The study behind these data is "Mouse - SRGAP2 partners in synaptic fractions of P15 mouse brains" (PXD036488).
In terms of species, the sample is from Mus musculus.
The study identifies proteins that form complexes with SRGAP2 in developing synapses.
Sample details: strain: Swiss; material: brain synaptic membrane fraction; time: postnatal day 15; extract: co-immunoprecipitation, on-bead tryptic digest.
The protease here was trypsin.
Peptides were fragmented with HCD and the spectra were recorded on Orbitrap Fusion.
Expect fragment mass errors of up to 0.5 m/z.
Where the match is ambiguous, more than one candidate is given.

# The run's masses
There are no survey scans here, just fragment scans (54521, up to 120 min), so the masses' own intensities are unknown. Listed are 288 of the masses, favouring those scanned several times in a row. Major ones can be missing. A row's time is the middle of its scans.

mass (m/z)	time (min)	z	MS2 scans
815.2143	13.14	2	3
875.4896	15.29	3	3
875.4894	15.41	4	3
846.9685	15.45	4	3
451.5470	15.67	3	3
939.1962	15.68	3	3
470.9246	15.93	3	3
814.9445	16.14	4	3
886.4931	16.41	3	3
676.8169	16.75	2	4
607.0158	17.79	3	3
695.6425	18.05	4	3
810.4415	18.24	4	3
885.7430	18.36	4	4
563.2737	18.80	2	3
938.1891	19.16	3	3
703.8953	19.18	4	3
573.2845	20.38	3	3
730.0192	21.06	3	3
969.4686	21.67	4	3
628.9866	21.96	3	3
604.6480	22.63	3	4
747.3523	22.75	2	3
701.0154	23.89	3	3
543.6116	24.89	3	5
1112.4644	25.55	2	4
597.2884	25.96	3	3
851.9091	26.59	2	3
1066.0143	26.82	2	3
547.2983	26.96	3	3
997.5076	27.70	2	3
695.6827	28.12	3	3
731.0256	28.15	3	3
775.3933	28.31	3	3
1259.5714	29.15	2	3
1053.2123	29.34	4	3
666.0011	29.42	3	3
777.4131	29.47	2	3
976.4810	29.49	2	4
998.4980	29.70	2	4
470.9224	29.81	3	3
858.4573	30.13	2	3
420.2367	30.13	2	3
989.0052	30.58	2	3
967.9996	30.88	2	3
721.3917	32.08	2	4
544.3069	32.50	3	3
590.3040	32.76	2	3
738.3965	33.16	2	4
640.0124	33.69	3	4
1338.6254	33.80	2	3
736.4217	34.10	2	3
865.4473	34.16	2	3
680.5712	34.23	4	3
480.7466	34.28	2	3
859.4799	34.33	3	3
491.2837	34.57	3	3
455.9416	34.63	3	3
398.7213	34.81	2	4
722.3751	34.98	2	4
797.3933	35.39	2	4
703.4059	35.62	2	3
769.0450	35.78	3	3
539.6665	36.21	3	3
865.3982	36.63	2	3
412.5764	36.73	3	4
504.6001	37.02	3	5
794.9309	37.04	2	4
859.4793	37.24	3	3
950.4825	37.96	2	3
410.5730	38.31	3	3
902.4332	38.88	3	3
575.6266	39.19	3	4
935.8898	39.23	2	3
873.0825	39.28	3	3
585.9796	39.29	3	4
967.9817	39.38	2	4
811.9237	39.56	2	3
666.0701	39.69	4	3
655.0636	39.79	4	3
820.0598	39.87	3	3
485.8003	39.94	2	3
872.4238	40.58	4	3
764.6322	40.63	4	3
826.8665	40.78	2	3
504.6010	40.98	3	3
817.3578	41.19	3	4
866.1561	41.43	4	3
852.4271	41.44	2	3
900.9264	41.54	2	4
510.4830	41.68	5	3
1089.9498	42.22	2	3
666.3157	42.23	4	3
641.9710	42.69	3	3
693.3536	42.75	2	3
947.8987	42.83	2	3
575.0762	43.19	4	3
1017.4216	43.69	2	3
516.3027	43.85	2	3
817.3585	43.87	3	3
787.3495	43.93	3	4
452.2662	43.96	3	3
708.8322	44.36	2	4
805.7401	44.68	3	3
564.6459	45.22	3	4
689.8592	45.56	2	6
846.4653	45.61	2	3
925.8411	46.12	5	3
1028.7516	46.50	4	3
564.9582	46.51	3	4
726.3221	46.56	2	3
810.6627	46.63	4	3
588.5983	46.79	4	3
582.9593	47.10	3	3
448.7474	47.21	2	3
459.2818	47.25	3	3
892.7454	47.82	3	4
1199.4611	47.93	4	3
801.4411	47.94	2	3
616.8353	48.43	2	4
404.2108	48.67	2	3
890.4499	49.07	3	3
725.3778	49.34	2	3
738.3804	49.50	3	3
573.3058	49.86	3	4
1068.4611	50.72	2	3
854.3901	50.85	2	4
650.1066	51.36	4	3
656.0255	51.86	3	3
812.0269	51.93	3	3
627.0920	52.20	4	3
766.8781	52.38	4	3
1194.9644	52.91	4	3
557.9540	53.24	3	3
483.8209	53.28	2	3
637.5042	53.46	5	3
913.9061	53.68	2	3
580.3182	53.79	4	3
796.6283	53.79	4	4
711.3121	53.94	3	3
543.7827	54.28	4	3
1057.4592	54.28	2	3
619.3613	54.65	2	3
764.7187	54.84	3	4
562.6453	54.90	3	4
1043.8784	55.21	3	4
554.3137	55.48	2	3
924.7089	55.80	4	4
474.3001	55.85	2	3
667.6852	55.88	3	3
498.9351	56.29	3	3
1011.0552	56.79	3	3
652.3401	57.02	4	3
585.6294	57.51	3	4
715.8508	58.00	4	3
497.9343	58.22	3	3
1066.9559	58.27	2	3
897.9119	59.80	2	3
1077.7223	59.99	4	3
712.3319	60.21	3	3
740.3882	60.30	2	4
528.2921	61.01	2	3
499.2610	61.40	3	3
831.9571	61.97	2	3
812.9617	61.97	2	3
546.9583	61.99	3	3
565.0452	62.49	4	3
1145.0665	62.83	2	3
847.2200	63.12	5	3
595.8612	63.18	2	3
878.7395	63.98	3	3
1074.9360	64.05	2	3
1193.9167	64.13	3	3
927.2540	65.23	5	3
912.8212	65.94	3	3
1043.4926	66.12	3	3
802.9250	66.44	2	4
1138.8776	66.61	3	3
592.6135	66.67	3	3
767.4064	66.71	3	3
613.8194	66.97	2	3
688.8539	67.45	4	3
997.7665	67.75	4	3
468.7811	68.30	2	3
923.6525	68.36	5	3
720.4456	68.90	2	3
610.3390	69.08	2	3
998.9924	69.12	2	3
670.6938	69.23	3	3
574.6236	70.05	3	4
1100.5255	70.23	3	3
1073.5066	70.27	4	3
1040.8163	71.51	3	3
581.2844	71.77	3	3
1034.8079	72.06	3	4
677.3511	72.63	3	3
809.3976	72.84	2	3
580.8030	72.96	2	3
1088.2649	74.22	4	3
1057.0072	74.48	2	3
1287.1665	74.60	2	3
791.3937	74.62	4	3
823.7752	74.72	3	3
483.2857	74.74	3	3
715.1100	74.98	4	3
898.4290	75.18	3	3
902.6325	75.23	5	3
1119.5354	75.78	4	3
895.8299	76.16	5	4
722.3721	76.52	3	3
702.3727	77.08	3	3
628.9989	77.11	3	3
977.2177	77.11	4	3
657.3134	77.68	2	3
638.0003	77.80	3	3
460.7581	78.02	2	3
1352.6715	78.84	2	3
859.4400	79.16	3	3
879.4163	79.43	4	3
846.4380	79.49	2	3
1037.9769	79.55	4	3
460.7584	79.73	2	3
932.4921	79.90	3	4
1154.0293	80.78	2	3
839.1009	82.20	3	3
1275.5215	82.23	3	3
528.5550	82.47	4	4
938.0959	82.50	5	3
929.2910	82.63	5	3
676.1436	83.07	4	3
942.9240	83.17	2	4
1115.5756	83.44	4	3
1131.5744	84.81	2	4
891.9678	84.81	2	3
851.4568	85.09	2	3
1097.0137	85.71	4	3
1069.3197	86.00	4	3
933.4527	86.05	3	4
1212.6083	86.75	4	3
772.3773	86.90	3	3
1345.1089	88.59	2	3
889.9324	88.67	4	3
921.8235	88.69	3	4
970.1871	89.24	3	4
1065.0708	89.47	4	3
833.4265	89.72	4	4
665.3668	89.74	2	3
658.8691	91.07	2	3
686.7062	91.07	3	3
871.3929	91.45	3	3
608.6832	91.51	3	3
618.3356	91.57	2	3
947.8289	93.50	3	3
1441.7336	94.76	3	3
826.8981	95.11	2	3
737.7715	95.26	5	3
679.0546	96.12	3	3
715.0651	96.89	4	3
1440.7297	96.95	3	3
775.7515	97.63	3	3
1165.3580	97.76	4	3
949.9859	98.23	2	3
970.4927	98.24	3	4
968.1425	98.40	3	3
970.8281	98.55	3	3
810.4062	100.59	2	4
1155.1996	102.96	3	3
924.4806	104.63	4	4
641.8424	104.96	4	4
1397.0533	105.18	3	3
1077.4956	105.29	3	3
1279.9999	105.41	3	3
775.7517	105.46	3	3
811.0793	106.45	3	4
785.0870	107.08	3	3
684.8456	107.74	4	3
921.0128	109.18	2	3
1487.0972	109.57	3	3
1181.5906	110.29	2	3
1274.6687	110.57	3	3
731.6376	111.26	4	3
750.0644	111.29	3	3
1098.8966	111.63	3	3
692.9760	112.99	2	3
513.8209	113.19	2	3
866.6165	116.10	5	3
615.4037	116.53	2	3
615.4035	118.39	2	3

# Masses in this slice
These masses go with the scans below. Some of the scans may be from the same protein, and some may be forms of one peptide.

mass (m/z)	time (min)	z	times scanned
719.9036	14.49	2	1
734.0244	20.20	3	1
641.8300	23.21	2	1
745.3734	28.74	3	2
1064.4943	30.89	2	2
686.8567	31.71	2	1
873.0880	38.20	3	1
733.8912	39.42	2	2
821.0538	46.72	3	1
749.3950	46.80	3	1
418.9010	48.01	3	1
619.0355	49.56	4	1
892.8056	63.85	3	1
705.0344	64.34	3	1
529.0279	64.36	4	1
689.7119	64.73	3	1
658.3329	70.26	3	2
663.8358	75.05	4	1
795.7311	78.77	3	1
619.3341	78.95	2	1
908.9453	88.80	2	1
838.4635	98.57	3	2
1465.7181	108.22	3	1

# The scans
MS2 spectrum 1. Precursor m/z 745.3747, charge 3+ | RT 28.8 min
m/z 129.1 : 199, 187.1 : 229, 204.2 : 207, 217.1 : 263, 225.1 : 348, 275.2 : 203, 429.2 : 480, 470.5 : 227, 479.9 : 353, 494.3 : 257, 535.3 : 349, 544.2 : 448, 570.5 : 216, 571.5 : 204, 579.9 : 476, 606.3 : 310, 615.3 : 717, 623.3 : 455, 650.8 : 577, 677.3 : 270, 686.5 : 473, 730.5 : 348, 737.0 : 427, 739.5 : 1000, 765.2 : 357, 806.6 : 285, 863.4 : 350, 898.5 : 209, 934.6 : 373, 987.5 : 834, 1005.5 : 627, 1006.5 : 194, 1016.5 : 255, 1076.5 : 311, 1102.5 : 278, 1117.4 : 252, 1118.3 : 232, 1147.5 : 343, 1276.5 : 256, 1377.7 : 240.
Match: HSDVALPHTEAAAAVSAETTAGK [99%]
Protein: Regulating synaptic membrane exocytosis 1 (Rims1, F6VBV0)
Annotated peaks: y1-18 = 129.1; y2-17 = 187.1; y2 = 204.2; b2 = 225.1; y3 = 275.2; b8(2+) = 429.2; b9(2+) = 479.9; y11-18(2+) = 494.3; b11(2+) = 579.9; y6 = 606.3; b12(2+) = 615.3; b6 = 623.3; b13(2+) = 650.8; y7 = 677.3; b14(2+) = 686.5; precursor-18(3+) = 739.5; y17(2+) = 806.6; y9 = 863.4; y19(2+) = 898.5; y10 = 934.6; y11 or y21(2+) = 1005.5; b21(2+) = 1016.5; y12 = 1076.5; y13 = 1147.5; y14 = 1276.5; y15 = 1377.7

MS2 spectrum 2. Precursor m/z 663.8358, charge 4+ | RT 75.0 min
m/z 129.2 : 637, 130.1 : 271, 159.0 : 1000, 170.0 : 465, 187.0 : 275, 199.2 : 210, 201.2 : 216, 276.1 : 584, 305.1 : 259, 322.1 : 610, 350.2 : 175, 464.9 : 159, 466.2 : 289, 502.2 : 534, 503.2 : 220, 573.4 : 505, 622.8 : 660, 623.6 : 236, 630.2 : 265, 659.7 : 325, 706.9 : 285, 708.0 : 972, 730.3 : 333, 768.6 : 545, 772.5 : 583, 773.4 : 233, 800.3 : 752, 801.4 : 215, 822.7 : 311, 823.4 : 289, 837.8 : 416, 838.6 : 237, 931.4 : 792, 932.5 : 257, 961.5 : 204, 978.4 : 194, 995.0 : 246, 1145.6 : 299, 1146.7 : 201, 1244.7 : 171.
Match: WYDAKEANMEGIVTIMGLKPETR [99%]
Protein: Neural cell adhesion molecule 1 (Ncam1, P13595)
Annotated peaks: imm(W) = 159.0; y2 = 276.1; a2 = 322.1; b2 = 350.2; y8(2+) or y13-18(3+) = 466.2; y4 = 502.2; y4 isotope = 503.2; y10(2+) = 573.4; y11(2+) = 622.8; y5 = 630.2; y13(2+) = 708.0; y20(3+) = 730.3; y21(3+) = 768.6; y14(2+) = 772.5; y7 = 800.3; y7 isotope = 801.4; y22(3+) = 822.7; y15(2+) = 837.8; y8 = 931.4; y8 isotope = 932.5; b8 = 978.4; y18(2+) = 995.0; y10 = 1145.6; y10 isotope = 1146.7; y11 = 1244.7

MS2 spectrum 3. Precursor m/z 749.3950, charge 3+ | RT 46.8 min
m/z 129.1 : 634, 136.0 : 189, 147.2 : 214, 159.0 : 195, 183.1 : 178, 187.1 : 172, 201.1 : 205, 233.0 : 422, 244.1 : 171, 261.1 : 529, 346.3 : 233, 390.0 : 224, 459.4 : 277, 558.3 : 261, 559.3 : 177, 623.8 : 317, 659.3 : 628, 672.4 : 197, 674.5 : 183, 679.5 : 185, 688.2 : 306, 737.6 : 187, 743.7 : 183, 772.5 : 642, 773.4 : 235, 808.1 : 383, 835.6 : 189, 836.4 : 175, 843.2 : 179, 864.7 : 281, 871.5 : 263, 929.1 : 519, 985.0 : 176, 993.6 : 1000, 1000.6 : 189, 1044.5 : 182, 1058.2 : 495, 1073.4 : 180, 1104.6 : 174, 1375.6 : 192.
Match: MEEEIRQQSDEVLTVIKAK [99%]
Protein: Spondin-1 (Spon1, Q8VCC9)
Annotated peaks: y1-18 = 129.1; y1 = 147.2; y2-17 = 201.1; a2 = 233.0; b2 = 261.1; y3 = 346.3; b3 = 390.0; y4 = 459.4; y5 or y10(2+) = 558.3; b10(2+) = 623.8; y6 = 659.3; b11-18(2+) = 679.5; b11(2+) = 688.2; b12(2+) = 737.6; precursor-18(3+) = 743.7; y7 = 772.5; y7 isotope = 773.4; y14(2+) = 808.1; y15(2+) = 864.7; y8 = 871.5; y16(2+) = 929.1; y17-17(2+) or y17-18(2+) = 985.0; y17(2+) = 993.6; y9 = 1000.6; b8 = 1044.5; y18(2+) = 1058.2; b11 = 1375.6

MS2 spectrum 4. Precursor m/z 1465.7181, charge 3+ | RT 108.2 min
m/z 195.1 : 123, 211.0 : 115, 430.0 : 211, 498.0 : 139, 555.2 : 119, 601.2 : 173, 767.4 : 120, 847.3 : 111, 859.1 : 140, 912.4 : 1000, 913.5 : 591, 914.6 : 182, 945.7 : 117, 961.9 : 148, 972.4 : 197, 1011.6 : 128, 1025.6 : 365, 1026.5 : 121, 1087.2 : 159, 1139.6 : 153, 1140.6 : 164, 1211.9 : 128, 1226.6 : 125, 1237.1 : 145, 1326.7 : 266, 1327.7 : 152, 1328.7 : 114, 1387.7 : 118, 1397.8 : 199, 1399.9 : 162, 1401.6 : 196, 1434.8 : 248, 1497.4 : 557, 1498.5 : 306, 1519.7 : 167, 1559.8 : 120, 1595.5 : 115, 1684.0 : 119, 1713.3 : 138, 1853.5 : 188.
Match: DGQELSNDLDAQDPPEDMKQDQDIQAVATSLLPLTQANLR via the M+2 peak [85%]
Protein: Shiftless antiviral inhibitor of ribosomal frameshifting protein homolog (Shfl, Q8CAK3)
Annotated peaks: b4 = 430.0; y5 = 601.2; b8 = 859.1; y8 = 912.4; y8 isotope = 913.5; b9 = 972.4; y9 = 1025.6; y9 isotope = 1026.5; b10 = 1087.2; y21-17(2+) or y21-18(2+) = 1139.6; b11-18 = 1140.6; b22-18(2+) = 1226.6; y12 = 1326.7; y12 isotope = 1327.7; y13 = 1397.8; y25(2+) = 1399.9; b13 = 1401.6; b15 = 1595.5

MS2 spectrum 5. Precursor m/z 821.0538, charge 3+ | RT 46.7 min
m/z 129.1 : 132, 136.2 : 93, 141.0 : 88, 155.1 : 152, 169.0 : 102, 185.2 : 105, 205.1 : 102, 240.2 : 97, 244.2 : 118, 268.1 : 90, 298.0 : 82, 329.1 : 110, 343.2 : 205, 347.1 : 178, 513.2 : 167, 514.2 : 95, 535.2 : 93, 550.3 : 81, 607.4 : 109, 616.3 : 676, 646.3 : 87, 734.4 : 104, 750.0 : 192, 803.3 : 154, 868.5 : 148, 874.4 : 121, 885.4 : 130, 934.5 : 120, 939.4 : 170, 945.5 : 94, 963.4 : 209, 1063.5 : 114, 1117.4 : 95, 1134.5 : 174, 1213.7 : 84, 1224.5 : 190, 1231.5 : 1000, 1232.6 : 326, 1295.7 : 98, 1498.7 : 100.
Match: IADYEAASAAPGIPAEQTRDSPSGS [90%]
Protein: Mitochondrial import inner membrane translocase subunit Tim10 B (Timm10b, Q9WV96)
Annotated peaks: imm(Y) = 136.2; b2 = 185.2; y4-18 = 329.1; y4 = 347.1; b12-18(2+) = 550.3; b7 = 734.4; y15(2+) = 750.0; b8-18 = 803.3; b9-18 = 874.4; y9 = 934.5; b10-18 = 945.5; b10 = 963.4; y10 = 1063.5; b12 or y11-17 = 1117.4; y11 = 1134.5; y12 = 1231.5; y12 isotope = 1232.6; y15 = 1498.7

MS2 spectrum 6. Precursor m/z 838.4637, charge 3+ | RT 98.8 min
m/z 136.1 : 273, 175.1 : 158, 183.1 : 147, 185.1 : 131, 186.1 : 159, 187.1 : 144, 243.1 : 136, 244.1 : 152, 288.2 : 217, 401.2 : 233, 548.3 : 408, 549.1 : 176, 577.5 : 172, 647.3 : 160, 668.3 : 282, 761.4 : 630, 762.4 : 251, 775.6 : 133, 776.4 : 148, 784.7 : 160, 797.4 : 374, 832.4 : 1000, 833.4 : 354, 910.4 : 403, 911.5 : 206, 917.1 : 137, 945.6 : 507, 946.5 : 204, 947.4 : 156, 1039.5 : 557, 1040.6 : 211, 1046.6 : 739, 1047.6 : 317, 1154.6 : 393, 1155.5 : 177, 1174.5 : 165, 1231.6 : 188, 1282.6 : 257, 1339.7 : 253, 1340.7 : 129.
Match: GLLRVEELEDQGQTLANVFILR [99%]
Protein: Ephexin-1 (Ngef, Q8CHT1)
Annotated peaks: y1 = 175.1; y2 = 288.2; y3 = 401.2; y4 = 548.3; y4 isotope = 549.1; y5 = 647.3; b6 = 668.3; y6 = 761.4; y6 isotope = 762.4; b14(2+) = 784.7; b7 = 797.4; y7 = 832.4; y7 isotope = 833.4; b8 = 910.4; b8 isotope = 911.5; y8 = 945.6; y8 isotope = 946.5; b9 = 1039.5; b9 isotope = 1040.6; y9 = 1046.6; y9 isotope = 1047.6; b10 = 1154.6; b10 isotope = 1155.5; y10 = 1174.5; y11 = 1231.6; b11 = 1282.6; b12 = 1339.7; b12 isotope = 1340.7

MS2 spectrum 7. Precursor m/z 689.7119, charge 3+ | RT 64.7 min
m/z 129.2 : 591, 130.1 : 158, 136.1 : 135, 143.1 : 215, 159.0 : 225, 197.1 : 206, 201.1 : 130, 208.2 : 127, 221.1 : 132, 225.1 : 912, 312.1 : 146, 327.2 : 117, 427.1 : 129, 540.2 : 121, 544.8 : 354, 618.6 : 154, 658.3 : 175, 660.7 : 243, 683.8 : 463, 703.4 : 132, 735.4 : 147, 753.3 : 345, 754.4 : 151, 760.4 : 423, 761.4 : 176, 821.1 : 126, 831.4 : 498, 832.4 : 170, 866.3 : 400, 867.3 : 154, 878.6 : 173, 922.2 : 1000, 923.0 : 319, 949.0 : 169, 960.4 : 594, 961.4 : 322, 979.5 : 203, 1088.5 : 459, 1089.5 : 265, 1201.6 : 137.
Match: SHSDIVNLIKEAGNTVTLR [99%]
Protein: Membrane-associated guanylate kinase, WW and PDZ domain-containing protein 1 (Magi1, Q6RHR9)
Annotated peaks: a2 = 197.1; b2 = 225.1; b3 = 312.1; b4 = 427.1; b5 = 540.2; y10(2+) = 544.8; y12(2+) = 658.3; y18(3+) = 660.7; precursor-18(3+) = 683.8; y6 = 703.4; b7 = 753.3; b7 isotope = 754.4; y7 = 760.4; y7 isotope = 761.4; y15(2+) = 821.1; y8 = 831.4; y8 isotope = 832.4; b8 = 866.3; b8 isotope = 867.3; y16(2+) = 878.6; y17(2+) = 922.2; y9 = 960.4; y9 isotope = 961.4; b9 = 979.5; y10 = 1088.5; y10 isotope = 1089.5; y11 = 1201.6

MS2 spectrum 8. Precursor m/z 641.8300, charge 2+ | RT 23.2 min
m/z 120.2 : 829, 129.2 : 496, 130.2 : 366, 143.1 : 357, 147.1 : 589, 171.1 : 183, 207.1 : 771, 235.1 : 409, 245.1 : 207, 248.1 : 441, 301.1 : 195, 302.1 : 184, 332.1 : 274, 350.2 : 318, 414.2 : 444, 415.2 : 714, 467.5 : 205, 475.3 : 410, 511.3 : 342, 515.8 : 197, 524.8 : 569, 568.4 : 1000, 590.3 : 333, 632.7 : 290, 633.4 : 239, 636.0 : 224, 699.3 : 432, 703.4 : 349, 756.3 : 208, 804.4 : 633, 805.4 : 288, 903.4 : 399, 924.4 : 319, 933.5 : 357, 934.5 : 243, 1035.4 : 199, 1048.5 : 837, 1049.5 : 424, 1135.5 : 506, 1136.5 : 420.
Match: FSDETLDKVTK [99%]
Protein: Spondin-1 (Spon1, Q8VCC9)
Annotated peaks: y1 = 147.1; a2 = 207.1; b2 = 235.1; y2 = 248.1; b3-18 = 332.1; b3 = 350.2; y8(2+) = 467.5; y4 = 475.3; y9-18(2+) = 515.8; y9(2+) = 524.8; y10(2+) = 568.4; y5 = 590.3; precursor-18(2+) = 632.7; y6 = 703.4; y7 = 804.4; y7 isotope = 805.4; y8 = 933.5; y8 isotope = 934.5; b9 = 1035.4; y9 = 1048.5; y9 isotope = 1049.5; y10 = 1135.5

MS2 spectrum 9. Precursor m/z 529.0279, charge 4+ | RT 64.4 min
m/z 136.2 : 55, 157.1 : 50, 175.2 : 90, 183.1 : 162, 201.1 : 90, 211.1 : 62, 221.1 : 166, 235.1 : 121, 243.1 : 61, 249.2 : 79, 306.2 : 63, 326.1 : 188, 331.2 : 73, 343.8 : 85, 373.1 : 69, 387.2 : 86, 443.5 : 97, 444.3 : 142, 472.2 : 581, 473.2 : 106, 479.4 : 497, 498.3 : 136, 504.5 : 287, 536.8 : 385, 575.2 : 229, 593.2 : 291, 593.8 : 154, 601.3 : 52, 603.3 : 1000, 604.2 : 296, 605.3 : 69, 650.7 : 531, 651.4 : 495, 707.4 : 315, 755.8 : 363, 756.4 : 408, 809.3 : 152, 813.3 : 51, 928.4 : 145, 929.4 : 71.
Match: RMLAMPLDLDALSPEERR [99%]
Protein: Large ribosomal subunit protein mL55 (Mrpl55, Q9CZ83)
Annotated peaks: y1-18 = 157.1; y1 = 175.2; b3(2+) = 201.1; y2 = 331.2; y5(2+) = 343.8; a3 = 373.1; y6(2+) = 387.2; b4 = 472.2; b4 isotope = 473.2; y8(2+) = 479.4; y13(3+) = 504.5; y9(2+) = 536.8; a5 = 575.2; y10(2+) = 593.2; b5 = 603.3; b5 isotope = 604.2; y11(2+) = 650.7; y12(2+) = 707.4; y13(2+) = 755.8; b7 = 813.3; b8 = 928.4; b8 isotope = 929.4

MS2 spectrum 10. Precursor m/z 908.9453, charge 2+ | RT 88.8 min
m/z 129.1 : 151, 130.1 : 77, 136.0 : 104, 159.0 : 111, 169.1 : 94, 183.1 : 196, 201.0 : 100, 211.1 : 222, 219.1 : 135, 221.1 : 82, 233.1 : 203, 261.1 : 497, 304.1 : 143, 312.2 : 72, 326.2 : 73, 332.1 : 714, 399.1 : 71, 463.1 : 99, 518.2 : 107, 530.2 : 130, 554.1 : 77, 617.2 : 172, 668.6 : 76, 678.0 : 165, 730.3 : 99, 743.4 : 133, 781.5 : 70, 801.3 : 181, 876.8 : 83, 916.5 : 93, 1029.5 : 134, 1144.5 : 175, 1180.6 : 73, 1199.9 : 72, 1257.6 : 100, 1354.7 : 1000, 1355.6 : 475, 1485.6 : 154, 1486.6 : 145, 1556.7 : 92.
Match: M[Oxidation]LAMPLDLDALSPEER [99%]
Protein: Large ribosomal subunit protein mL55 (Mrpl55, Q9CZ83)
Annotated peaks: a2 = 233.1; b2 = 261.1; y2 or a3 = 304.1; b3 = 332.1; b4 = 463.1; y4 = 530.2; y5 = 617.2; y12(2+) = 678.0; y6 = 730.3; y13(2+) = 743.4; y7 = 801.3; y8 = 916.5; y9 = 1029.5; y10 = 1144.5; y11 = 1257.6; y12 = 1354.7; y12 isotope = 1355.6; y13 = 1485.6; y13 isotope = 1486.6; y14 = 1556.7

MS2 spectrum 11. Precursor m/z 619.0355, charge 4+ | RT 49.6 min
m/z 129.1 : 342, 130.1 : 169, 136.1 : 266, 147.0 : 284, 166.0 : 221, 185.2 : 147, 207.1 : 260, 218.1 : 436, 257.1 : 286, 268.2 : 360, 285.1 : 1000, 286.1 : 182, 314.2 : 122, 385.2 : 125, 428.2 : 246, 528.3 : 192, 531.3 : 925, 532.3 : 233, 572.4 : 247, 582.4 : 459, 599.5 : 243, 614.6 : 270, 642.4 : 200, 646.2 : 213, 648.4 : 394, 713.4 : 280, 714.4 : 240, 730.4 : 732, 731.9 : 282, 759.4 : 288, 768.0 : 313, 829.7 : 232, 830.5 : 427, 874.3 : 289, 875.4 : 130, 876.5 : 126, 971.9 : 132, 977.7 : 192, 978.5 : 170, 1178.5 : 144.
Match: FHSFGYAARDFYHDLDPSEAK [99%]
Protein: Heat shock 70 kDa protein 12A (Hspa12a, Q8K0U4)
Annotated peaks: y1-18 = 129.1; imm(Y) = 136.1; y1 = 147.0; y2 = 218.1; a2 = 257.1; b2 = 285.1; b10(3+) = 385.2; y5 = 531.3; y5 isotope = 532.3; b14(3+) = 572.4; precursor-18(4+) = 614.6; y6 = 646.2; b16(3+) = 648.4; y19(3+) = 730.4; b12(2+) = 731.9; y7 = 759.4; y8 = 874.3; y8 isotope = 875.4; b16(2+) = 971.9

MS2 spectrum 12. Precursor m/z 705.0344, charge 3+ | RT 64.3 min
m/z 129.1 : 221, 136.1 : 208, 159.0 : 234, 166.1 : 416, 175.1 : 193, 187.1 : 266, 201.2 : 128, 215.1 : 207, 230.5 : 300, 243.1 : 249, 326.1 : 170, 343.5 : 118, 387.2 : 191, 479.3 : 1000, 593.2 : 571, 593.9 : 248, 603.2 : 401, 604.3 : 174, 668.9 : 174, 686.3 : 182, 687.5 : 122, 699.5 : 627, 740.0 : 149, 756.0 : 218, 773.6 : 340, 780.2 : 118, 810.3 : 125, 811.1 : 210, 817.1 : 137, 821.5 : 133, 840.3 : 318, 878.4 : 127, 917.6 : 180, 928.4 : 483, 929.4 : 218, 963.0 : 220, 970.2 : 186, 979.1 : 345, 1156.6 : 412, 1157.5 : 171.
The same neutral mass as scan 9, at another charge and at about the same time. Shared peaks include scan 9's b3(2+), b5, b8, y1, y6(2+), y8(2+), y10(2+) and y13(2+).
Match: RMLAMPLDLDALSPEERR [99%]
Protein: Large ribosomal subunit protein mL55 (Mrpl55, Q9CZ83)
Annotated peaks: a1 = 129.1; y2(2+) = 166.1; y1 = 175.1; b3(2+) = 201.2; y6(2+) = 387.2; y8(2+) = 479.3; y10(2+) = 593.2; b5 = 603.2; b5 isotope = 604.3; y5 = 686.3; y13(2+) = 756.0; y6 = 773.6; y14(2+) = 821.5; b8 = 928.4; b8 isotope = 929.4; b17(2+) or y17-18(2+) = 970.2; y17(2+) = 979.1; b10 = 1156.6; b10 isotope = 1157.5

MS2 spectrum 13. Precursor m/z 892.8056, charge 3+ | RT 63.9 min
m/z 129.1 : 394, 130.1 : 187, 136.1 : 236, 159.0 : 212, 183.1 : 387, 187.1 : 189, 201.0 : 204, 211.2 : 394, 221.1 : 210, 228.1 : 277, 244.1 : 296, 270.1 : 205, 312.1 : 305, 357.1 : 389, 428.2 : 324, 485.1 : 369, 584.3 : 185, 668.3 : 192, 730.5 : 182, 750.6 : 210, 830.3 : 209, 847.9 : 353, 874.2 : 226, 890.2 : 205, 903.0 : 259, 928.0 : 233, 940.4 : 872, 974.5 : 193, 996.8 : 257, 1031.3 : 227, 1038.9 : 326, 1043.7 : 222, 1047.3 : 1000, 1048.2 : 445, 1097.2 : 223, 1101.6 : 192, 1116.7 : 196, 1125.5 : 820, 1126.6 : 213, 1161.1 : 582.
Match: [Acetyl]-AGGEAGVTLGQPHLSRQDLATLDVTK [90%]
Protein: Eukaryotic translation initiation factor 2 subunit 3, Y-linked (Eif2s3y, Q9Z0N2)
Annotated peaks: y1-18 = 129.1; b3 = 228.1; b4 = 357.1; b5 = 428.2; b6 = 485.1; b7 = 584.3; y13(2+) = 730.5; y21(3+) = 750.6; y15(2+) = 847.9; y17(2+) = 940.4; y18(2+) = 996.8; y19(2+) = 1047.3; y21(2+) = 1125.5; y22(2+) = 1161.1

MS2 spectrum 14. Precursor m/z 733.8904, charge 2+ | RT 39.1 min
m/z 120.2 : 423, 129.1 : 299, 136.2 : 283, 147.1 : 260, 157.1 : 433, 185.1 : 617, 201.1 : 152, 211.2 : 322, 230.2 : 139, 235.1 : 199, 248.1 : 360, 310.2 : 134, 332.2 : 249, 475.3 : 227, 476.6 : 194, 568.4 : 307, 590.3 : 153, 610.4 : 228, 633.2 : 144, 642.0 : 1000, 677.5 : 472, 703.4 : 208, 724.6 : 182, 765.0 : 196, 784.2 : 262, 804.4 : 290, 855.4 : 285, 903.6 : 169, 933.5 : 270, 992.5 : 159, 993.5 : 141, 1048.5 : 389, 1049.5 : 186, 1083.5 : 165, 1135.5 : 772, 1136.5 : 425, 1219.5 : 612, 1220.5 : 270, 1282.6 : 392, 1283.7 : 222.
Against scan 8, this peptide measures about 184.12 Da heavier. The peaks in common include scan 8's y4, y5, y6, y7, y8, y9, y10 and y10(2+). Shifted by that mass: that scan's b9 to 1219.5 (b11 here).
Match: LAFSDETLDKVTK [99%]
Protein: Spondin-1 (Spon1, Q8VCC9)
Annotated peaks: imm(F) = 120.2; y1-18 = 129.1; y1 = 147.1; a2 = 157.1; b2 = 185.1; y2-18 = 230.2; y2 = 248.1; b3 = 332.2; y4 = 475.3; y10(2+) = 568.4; y5 = 590.3; b11(2+) = 610.4; y11(2+) = 642.0; y12(2+) = 677.5; y6 = 703.4; precursor-18(2+) = 724.6; y7 = 804.4; y8 = 933.5; b9 = 992.5; y9 = 1048.5; y9 isotope = 1049.5; y10 = 1135.5; y10 isotope = 1136.5; b11 = 1219.5; b11 isotope = 1220.5; y11 = 1282.6; y11 isotope = 1283.7

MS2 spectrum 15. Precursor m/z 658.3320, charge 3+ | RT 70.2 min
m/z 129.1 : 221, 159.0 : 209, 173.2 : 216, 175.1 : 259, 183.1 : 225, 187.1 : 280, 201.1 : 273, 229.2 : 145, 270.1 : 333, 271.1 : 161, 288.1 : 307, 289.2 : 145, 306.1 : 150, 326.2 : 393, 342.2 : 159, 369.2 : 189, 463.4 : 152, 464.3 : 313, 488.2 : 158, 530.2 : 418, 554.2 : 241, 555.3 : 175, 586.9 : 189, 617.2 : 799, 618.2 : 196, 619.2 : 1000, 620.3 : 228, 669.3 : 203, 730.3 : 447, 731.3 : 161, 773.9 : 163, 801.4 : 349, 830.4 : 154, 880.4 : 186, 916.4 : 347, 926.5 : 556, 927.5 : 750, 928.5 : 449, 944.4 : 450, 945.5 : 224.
Against scan 10, the neutral mass is about 156.10 Da heavier. The peaks in common include that scan's y4, y5, y6, y7 and y8. Moved by the same mass: that scan's b4 to 619.2 (b5 here).
Match: RMLAM[Oxidation]PLDLDALSPEER [65%]; alternatively RM[Oxidation]LAMPLDLDALSPEER [30%]
The site of the modification is ambiguous.
Protein: Large ribosomal subunit protein mL55 (Mrpl55, Q9CZ83)
Annotated peaks (top candidate): a1 = 129.1; y1 = 175.1; b3(2+) = 201.1; b2-18 = 270.1; b2 = 288.1; y4 = 530.2; b10(2+) = 586.9; y5 = 617.2; y5 isotope = 618.2; b5 = 619.2; b5 isotope = 620.3; y6 = 730.3; y6 isotope = 731.3; y7 = 801.4; y8 = 916.4; b8 = 944.4; b8 isotope = 945.5

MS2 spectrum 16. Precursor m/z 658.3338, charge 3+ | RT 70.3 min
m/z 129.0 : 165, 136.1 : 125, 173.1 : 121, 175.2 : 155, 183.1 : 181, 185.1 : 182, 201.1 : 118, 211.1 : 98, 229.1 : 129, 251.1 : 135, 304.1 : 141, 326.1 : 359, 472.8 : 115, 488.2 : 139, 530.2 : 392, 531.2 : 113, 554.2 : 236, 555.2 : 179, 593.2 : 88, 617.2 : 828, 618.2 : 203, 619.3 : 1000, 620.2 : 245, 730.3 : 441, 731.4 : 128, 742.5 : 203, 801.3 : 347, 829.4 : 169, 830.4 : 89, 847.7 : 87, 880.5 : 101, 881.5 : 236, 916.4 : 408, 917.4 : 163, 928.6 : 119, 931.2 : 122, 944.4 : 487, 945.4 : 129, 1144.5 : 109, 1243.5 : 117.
Compared with scan 10, this peptide measures about 156.10 Da heavier. Shared peaks include that scan's y4, y5, y6, y7, y8 and y10. Shifted by that mass: that scan's b3 to 488.2 (b4 here), b4 to 619.3 (b5 here).
Match: RM[Oxidation]LAMPLDLDALSPEER [75%]; alternatively RMLAM[Oxidation]PLDLDALSPEER [25%]
The site of the modification is ambiguous.
Protein: Large ribosomal subunit protein mL55 (Mrpl55, Q9CZ83)
Annotated peaks (top candidate): a1 = 129.0; y1 = 175.2; y2 or b2 = 304.1; b8(2+) = 472.8; b4 = 488.2; y4 = 530.2; y4 isotope = 531.2; y5 = 617.2; y5 isotope = 618.2; b5 = 619.3; b5 isotope = 620.2; y6 = 730.3; y6 isotope = 731.4; y7 = 801.3; b7 = 829.4; b7 isotope = 830.4; y8 = 916.4; y8 isotope = 917.4; b8 = 944.4; b8 isotope = 945.4; y10 = 1144.5; b11 = 1243.5

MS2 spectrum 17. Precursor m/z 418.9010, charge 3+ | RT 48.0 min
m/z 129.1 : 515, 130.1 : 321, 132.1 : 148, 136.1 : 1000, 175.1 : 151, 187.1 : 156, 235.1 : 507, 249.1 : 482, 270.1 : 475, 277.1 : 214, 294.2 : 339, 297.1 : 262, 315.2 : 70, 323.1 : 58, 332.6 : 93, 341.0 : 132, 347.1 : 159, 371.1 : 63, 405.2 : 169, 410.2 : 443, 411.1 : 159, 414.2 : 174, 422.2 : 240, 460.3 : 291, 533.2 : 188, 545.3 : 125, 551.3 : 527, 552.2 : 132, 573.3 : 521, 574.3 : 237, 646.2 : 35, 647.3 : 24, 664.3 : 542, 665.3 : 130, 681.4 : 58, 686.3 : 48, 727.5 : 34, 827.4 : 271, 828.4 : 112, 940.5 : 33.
Match: QWLYLEKFK [99%]
Protein: Heat shock 70 kDa protein 12A (Hspa12a, Q8K0U4)
Annotated peaks: y1-18 = 129.1; imm(Y) = 136.1; y2-17 = 277.1; y2 = 294.2; b2-18 = 297.1; b2 = 315.2; y5(2+) = 332.6; y3-17 or y6-18(2+) = 405.2; b3-18 = 410.2; y6(2+) = 414.2; y3 = 422.2; y4-18 = 533.2; y4 = 551.3; y4 isotope = 552.2; y5 = 664.3; y5 isotope = 665.3; b5-18 = 686.3; y6 = 827.4; y6 isotope = 828.4; y7 = 940.5

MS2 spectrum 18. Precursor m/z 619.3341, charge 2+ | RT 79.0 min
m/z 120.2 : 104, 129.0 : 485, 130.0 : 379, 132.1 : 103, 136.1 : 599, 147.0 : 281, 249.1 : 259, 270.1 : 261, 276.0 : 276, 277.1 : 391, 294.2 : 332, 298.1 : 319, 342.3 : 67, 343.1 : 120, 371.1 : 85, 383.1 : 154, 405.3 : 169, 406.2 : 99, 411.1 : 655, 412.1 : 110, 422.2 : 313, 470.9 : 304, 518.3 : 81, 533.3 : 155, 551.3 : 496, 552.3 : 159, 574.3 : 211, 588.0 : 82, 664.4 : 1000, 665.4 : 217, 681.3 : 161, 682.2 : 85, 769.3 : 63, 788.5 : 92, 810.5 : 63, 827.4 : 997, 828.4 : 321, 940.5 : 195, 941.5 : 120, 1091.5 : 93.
Relative to scan 17, the neutral mass is about 17.03 Da lighter. Shared peaks include that scan's y2, y3, y4, y5, y6 and y7. Shifted by that mass: scan 17's b2 to 298.1.
Match: [Gln->pyro-Glu]-QWLYLEKFK [99%]
Protein: Heat shock 70 kDa protein 12A (Hspa12a, Q8K0U4)
Annotated peaks: imm(F) = 120.2; y1-18 = 129.0; imm(Y) = 136.1; y1 = 147.0; a2 = 270.1; y2-18 or y4(2+) = 276.0; y2-17 = 277.1; y2 = 294.2; b2 = 298.1; a3 = 383.1; y6-18(2+) or y3-17 = 405.3; b3 = 411.1; b3 isotope = 412.1; y3 = 422.2; y7(2+) = 470.9; y4-18 = 533.3; y4 = 551.3; y4 isotope = 552.3; b4 = 574.3; y5 = 664.4; y5 isotope = 665.4; y6-17 = 810.5; y6 = 827.4; y6 isotope = 828.4; y7 = 940.5; y7 isotope = 941.5; b8 = 1091.5

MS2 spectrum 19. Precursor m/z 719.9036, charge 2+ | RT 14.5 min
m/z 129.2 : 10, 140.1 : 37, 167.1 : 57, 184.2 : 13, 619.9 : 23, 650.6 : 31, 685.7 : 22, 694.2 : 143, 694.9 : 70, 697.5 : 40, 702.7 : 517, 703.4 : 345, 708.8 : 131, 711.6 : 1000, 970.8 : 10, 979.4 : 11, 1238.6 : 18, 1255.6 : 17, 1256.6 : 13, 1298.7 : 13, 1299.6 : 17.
Match: no reliable match

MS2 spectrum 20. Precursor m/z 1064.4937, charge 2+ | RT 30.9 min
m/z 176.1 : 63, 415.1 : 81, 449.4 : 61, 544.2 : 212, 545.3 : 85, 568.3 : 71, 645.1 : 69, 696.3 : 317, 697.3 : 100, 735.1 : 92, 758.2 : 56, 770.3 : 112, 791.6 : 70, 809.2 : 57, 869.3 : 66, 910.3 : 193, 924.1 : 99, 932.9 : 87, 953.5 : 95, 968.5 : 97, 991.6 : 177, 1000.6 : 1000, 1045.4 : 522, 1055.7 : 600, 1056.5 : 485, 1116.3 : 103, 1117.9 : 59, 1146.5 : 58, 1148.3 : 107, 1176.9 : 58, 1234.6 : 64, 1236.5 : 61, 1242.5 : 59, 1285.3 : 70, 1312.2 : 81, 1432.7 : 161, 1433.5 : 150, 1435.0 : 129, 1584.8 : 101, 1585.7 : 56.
Match: REEEPEVVDSFDTERYK [99%]
Protein: Large ribosomal subunit protein mL55 (Mrpl55, Q9CZ83)
Annotated peaks: b3 = 415.1; b4 = 544.2; b4 isotope = 545.3; y5 = 696.3; y5 isotope = 697.3; b6 = 770.3; b7 = 869.3; b8 = 968.5; b16(2+) = 991.6; y8 = 1045.4; precursor-18(2+) = 1055.7; y10-17 = 1242.5; b12 = 1432.7; b12 isotope = 1433.5; y13 = 1584.8; y13 isotope = 1585.7

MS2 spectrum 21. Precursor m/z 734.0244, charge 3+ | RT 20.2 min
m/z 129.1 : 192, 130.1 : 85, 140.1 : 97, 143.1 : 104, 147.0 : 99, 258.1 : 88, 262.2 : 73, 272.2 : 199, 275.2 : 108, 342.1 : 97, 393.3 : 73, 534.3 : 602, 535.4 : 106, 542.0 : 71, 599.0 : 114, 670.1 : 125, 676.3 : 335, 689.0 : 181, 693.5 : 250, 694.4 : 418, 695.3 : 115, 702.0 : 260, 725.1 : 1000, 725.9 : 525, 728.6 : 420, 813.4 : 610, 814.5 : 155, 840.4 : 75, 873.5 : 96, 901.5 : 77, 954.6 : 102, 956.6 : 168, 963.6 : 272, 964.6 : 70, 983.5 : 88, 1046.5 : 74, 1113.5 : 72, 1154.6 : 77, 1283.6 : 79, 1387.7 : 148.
Match: WRNGEAVPEDEQISAKDQK [90%]
Protein: Kinesin heavy chain isoform 5C (Kif5c, P28738)
Annotated peaks: y1-18 = 129.1; y1 = 147.0; b4(2+) or y2-17 = 258.1; y2 = 275.2; y6 = 676.3; y12(2+) = 694.4; b7 = 813.4; b7 isotope = 814.5; b17-18(2+) = 954.6; b17(2+) = 963.6; y9 = 1046.5; b10 = 1154.6; b11 = 1283.6; y12 = 1387.7

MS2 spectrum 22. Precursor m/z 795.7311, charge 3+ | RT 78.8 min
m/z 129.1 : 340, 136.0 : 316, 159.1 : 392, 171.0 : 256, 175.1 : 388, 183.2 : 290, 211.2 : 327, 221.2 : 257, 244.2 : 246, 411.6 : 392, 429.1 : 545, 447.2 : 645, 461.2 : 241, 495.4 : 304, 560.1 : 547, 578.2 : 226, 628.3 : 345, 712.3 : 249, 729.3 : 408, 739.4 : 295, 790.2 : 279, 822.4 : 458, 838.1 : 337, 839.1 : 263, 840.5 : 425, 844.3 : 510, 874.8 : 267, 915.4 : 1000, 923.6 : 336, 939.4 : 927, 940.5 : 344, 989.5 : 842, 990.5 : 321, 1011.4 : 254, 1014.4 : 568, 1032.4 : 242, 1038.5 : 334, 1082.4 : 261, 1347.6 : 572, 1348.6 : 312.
Match: SSRGFGFTVVGGDEPDEFLQIK [90%]
Protein: Membrane-associated guanylate kinase, WW and PDZ domain-containing protein 1 (Magi1, Q6RHR9)
Annotated peaks: y1-18 = 129.1; b2 = 175.1; b9-18(2+) = 461.2; y8(2+) = 495.4; b7 = 739.4; b8-18 = 822.4; b8 = 840.5; b9 = 939.4; b9 isotope = 940.5; y8 = 989.5; y8 isotope = 990.5; b10 = 1038.5; y12 = 1347.6; y12 isotope = 1348.6

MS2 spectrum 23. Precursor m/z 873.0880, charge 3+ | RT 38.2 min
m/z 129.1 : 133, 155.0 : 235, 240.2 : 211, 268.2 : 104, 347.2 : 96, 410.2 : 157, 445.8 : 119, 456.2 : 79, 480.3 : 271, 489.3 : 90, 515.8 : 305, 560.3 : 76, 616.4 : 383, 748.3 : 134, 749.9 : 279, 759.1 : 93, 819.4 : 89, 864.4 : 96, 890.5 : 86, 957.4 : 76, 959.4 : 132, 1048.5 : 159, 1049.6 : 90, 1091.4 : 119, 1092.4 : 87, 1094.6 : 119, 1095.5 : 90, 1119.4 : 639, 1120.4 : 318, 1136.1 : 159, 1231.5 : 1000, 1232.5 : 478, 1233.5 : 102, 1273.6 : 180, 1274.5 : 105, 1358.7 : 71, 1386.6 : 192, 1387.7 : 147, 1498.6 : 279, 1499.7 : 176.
Against scan 5, this peptide measures about 156.10 Da heavier. Recurring here: that scan's y4, y12, y15 and y15(2+). Moved by the same mass: scan 5's b7 to 890.5 (b8 here), b10 to 1119.4 (b11 here).
Match: RIADYEAASAAPGIPAEQTRDSPSGS [90%]
Protein: Mitochondrial import inner membrane translocase subunit Tim10 B (Timm10b, Q9WV96)
Annotated peaks: a1 = 129.1; y4 = 347.2; b7(2+) = 410.2; b8(2+) = 445.8; b4 = 456.2; b9(2+) = 489.3; b10-18(2+) = 515.8; b11(2+) = 560.3; y12(2+) = 616.4; b6 = 748.3; y15(2+) = 749.9; b7 = 819.4; y18(2+) = 864.4; b8 = 890.5; b19(2+) = 957.4; b9-18 = 959.4; b10 = 1048.5; b10 isotope = 1049.6; a11 = 1091.4; b11 = 1119.4; b11 isotope = 1120.4; b22(2+) = 1136.1; y12 = 1231.5; y12 isotope = 1232.5; b13 = 1273.6; b13 isotope = 1274.5; a14 = 1358.7; b14 = 1386.6; b14 isotope = 1387.7; y15 = 1498.6; y15 isotope = 1499.7

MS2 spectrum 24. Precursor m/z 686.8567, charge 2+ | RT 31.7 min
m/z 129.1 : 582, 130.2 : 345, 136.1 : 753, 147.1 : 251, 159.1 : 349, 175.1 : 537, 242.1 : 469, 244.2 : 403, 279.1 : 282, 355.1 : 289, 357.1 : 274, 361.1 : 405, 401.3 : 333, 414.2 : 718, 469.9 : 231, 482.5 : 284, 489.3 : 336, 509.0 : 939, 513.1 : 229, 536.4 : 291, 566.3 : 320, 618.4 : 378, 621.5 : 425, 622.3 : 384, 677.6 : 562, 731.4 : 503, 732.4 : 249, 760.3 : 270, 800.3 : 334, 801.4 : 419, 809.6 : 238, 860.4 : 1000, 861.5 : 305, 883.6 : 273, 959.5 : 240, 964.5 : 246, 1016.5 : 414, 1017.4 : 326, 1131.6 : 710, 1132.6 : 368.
Match: [Acetyl]-AQDGVELEKSVR [99%]
Protein: Shiftless antiviral inhibitor of ribosomal frameshifting protein homolog (Shfl, Q8CAK3)
Annotated peaks: y1 = 175.1; b2 = 242.1; b3 = 357.1; y3 = 361.1; b4 = 414.2; y4 = 489.3; y9(2+) = 509.0; b5 = 513.1; y10(2+) = 566.3; y5 = 618.4; precursor-18(2+) = 677.6; y6 = 731.4; y6 isotope = 732.4; y7 = 860.4; y7 isotope = 861.5; y8 = 959.5; y9 = 1016.5; y9 isotope = 1017.4; y10 = 1131.6; y10 isotope = 1132.6

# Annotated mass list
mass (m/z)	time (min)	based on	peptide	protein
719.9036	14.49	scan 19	unlabelled	-
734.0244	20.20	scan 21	WRNGEAVPEDEQISAKDQK	Kif5c
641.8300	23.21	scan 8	FSDETLDKVTK	Spon1
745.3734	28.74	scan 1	HSDVALPHTEAAAAVSAETTAGK	Rims1
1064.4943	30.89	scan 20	REEEPEVVDSFDTERYK	Mrpl55
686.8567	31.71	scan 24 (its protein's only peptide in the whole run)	[Acetyl]-AQDGVELEKSVR	Shfl (rests on one peptide)
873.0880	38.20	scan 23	RIADYEAASAAPGIPAEQTRDSPSGS	Timm10b
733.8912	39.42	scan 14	LAFSDETLDKVTK	Spon1
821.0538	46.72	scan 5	IADYEAASAAPGIPAEQTRDSPSGS	Timm10b
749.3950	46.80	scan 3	MEEEIRQQSDEVLTVIKAK	Spon1
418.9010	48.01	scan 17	QWLYLEKFK	Hspa12a
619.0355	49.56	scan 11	FHSFGYAARDFYHDLDPSEAK	Hspa12a
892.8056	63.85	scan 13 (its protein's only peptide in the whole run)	[Acetyl]-AGGEAGVTLGQPHLSRQDLATLDVTK	Eif2s3y (rests on one peptide)
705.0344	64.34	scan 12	RMLAMPLDLDALSPEERR	Mrpl55
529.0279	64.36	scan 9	RMLAMPLDLDALSPEERR	Mrpl55
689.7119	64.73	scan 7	SHSDIVNLIKEAGNTVTLR	Magi1
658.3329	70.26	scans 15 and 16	RM[Oxidation]LAMPLDLDALSPEER (site uncertain)	Mrpl55
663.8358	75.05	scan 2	WYDAKEANMEGIVTIMGLKPETR	Ncam1
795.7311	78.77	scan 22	SSRGFGFTVVGGDEPDEFLQIK	Magi1
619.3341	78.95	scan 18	[Gln->pyro-Glu]-QWLYLEKFK	Hspa12a
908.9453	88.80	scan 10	M[Oxidation]LAMPLDLDALSPEER	Mrpl55
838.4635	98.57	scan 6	GLLRVEELEDQGQTLANVFILR	Ngef
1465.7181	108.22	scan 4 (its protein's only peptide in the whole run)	DGQELSNDLDAQDPPEDMKQDQDIQAVATSLLPLTQANLR via the M+2 peak	Shfl (rests on one peptide)

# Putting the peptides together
- Scans 3, 8 and 14: 3 peptides of Spondin-1 (Spon1, Q8VCC9). These scans cover residues 27-39 and 268-286 of its 807 residues.
- Scans 4 and 24: 2 peptides of Shiftless antiviral inhibitor of ribosomal frameshifting protein homolog (Shfl, Q8CAK3). These scans cover residues 2-13 and 54-93 of its 290 residues.
- Scans 5 and 23: 2 peptides of Mitochondrial import inner membrane translocase subunit Tim10 B (Timm10b, Q9WV96). These scans cover residues 75-100 of its 100 residues.
- Scans 7 and 22: 2 peptides of Membrane-associated guanylate kinase, WW and PDZ domain-containing protein 1 (Magi1, Q6RHR9). These scans cover residues 470-491 and 1051-1069 of its 1471 residues.
- Scans 9, 10, 12, 15, 16 and 20: 4 peptides of Large ribosomal subunit protein mL55 (Mrpl55, Q9CZ83). These scans cover residues 72-89 and 103-119 of its 127 residues.
- Scans 11, 17 and 18: 2 peptides of Heat shock 70 kDa protein 12A (Hspa12a, Q8K0U4). These scans cover residues 111-140 of its 675 residues.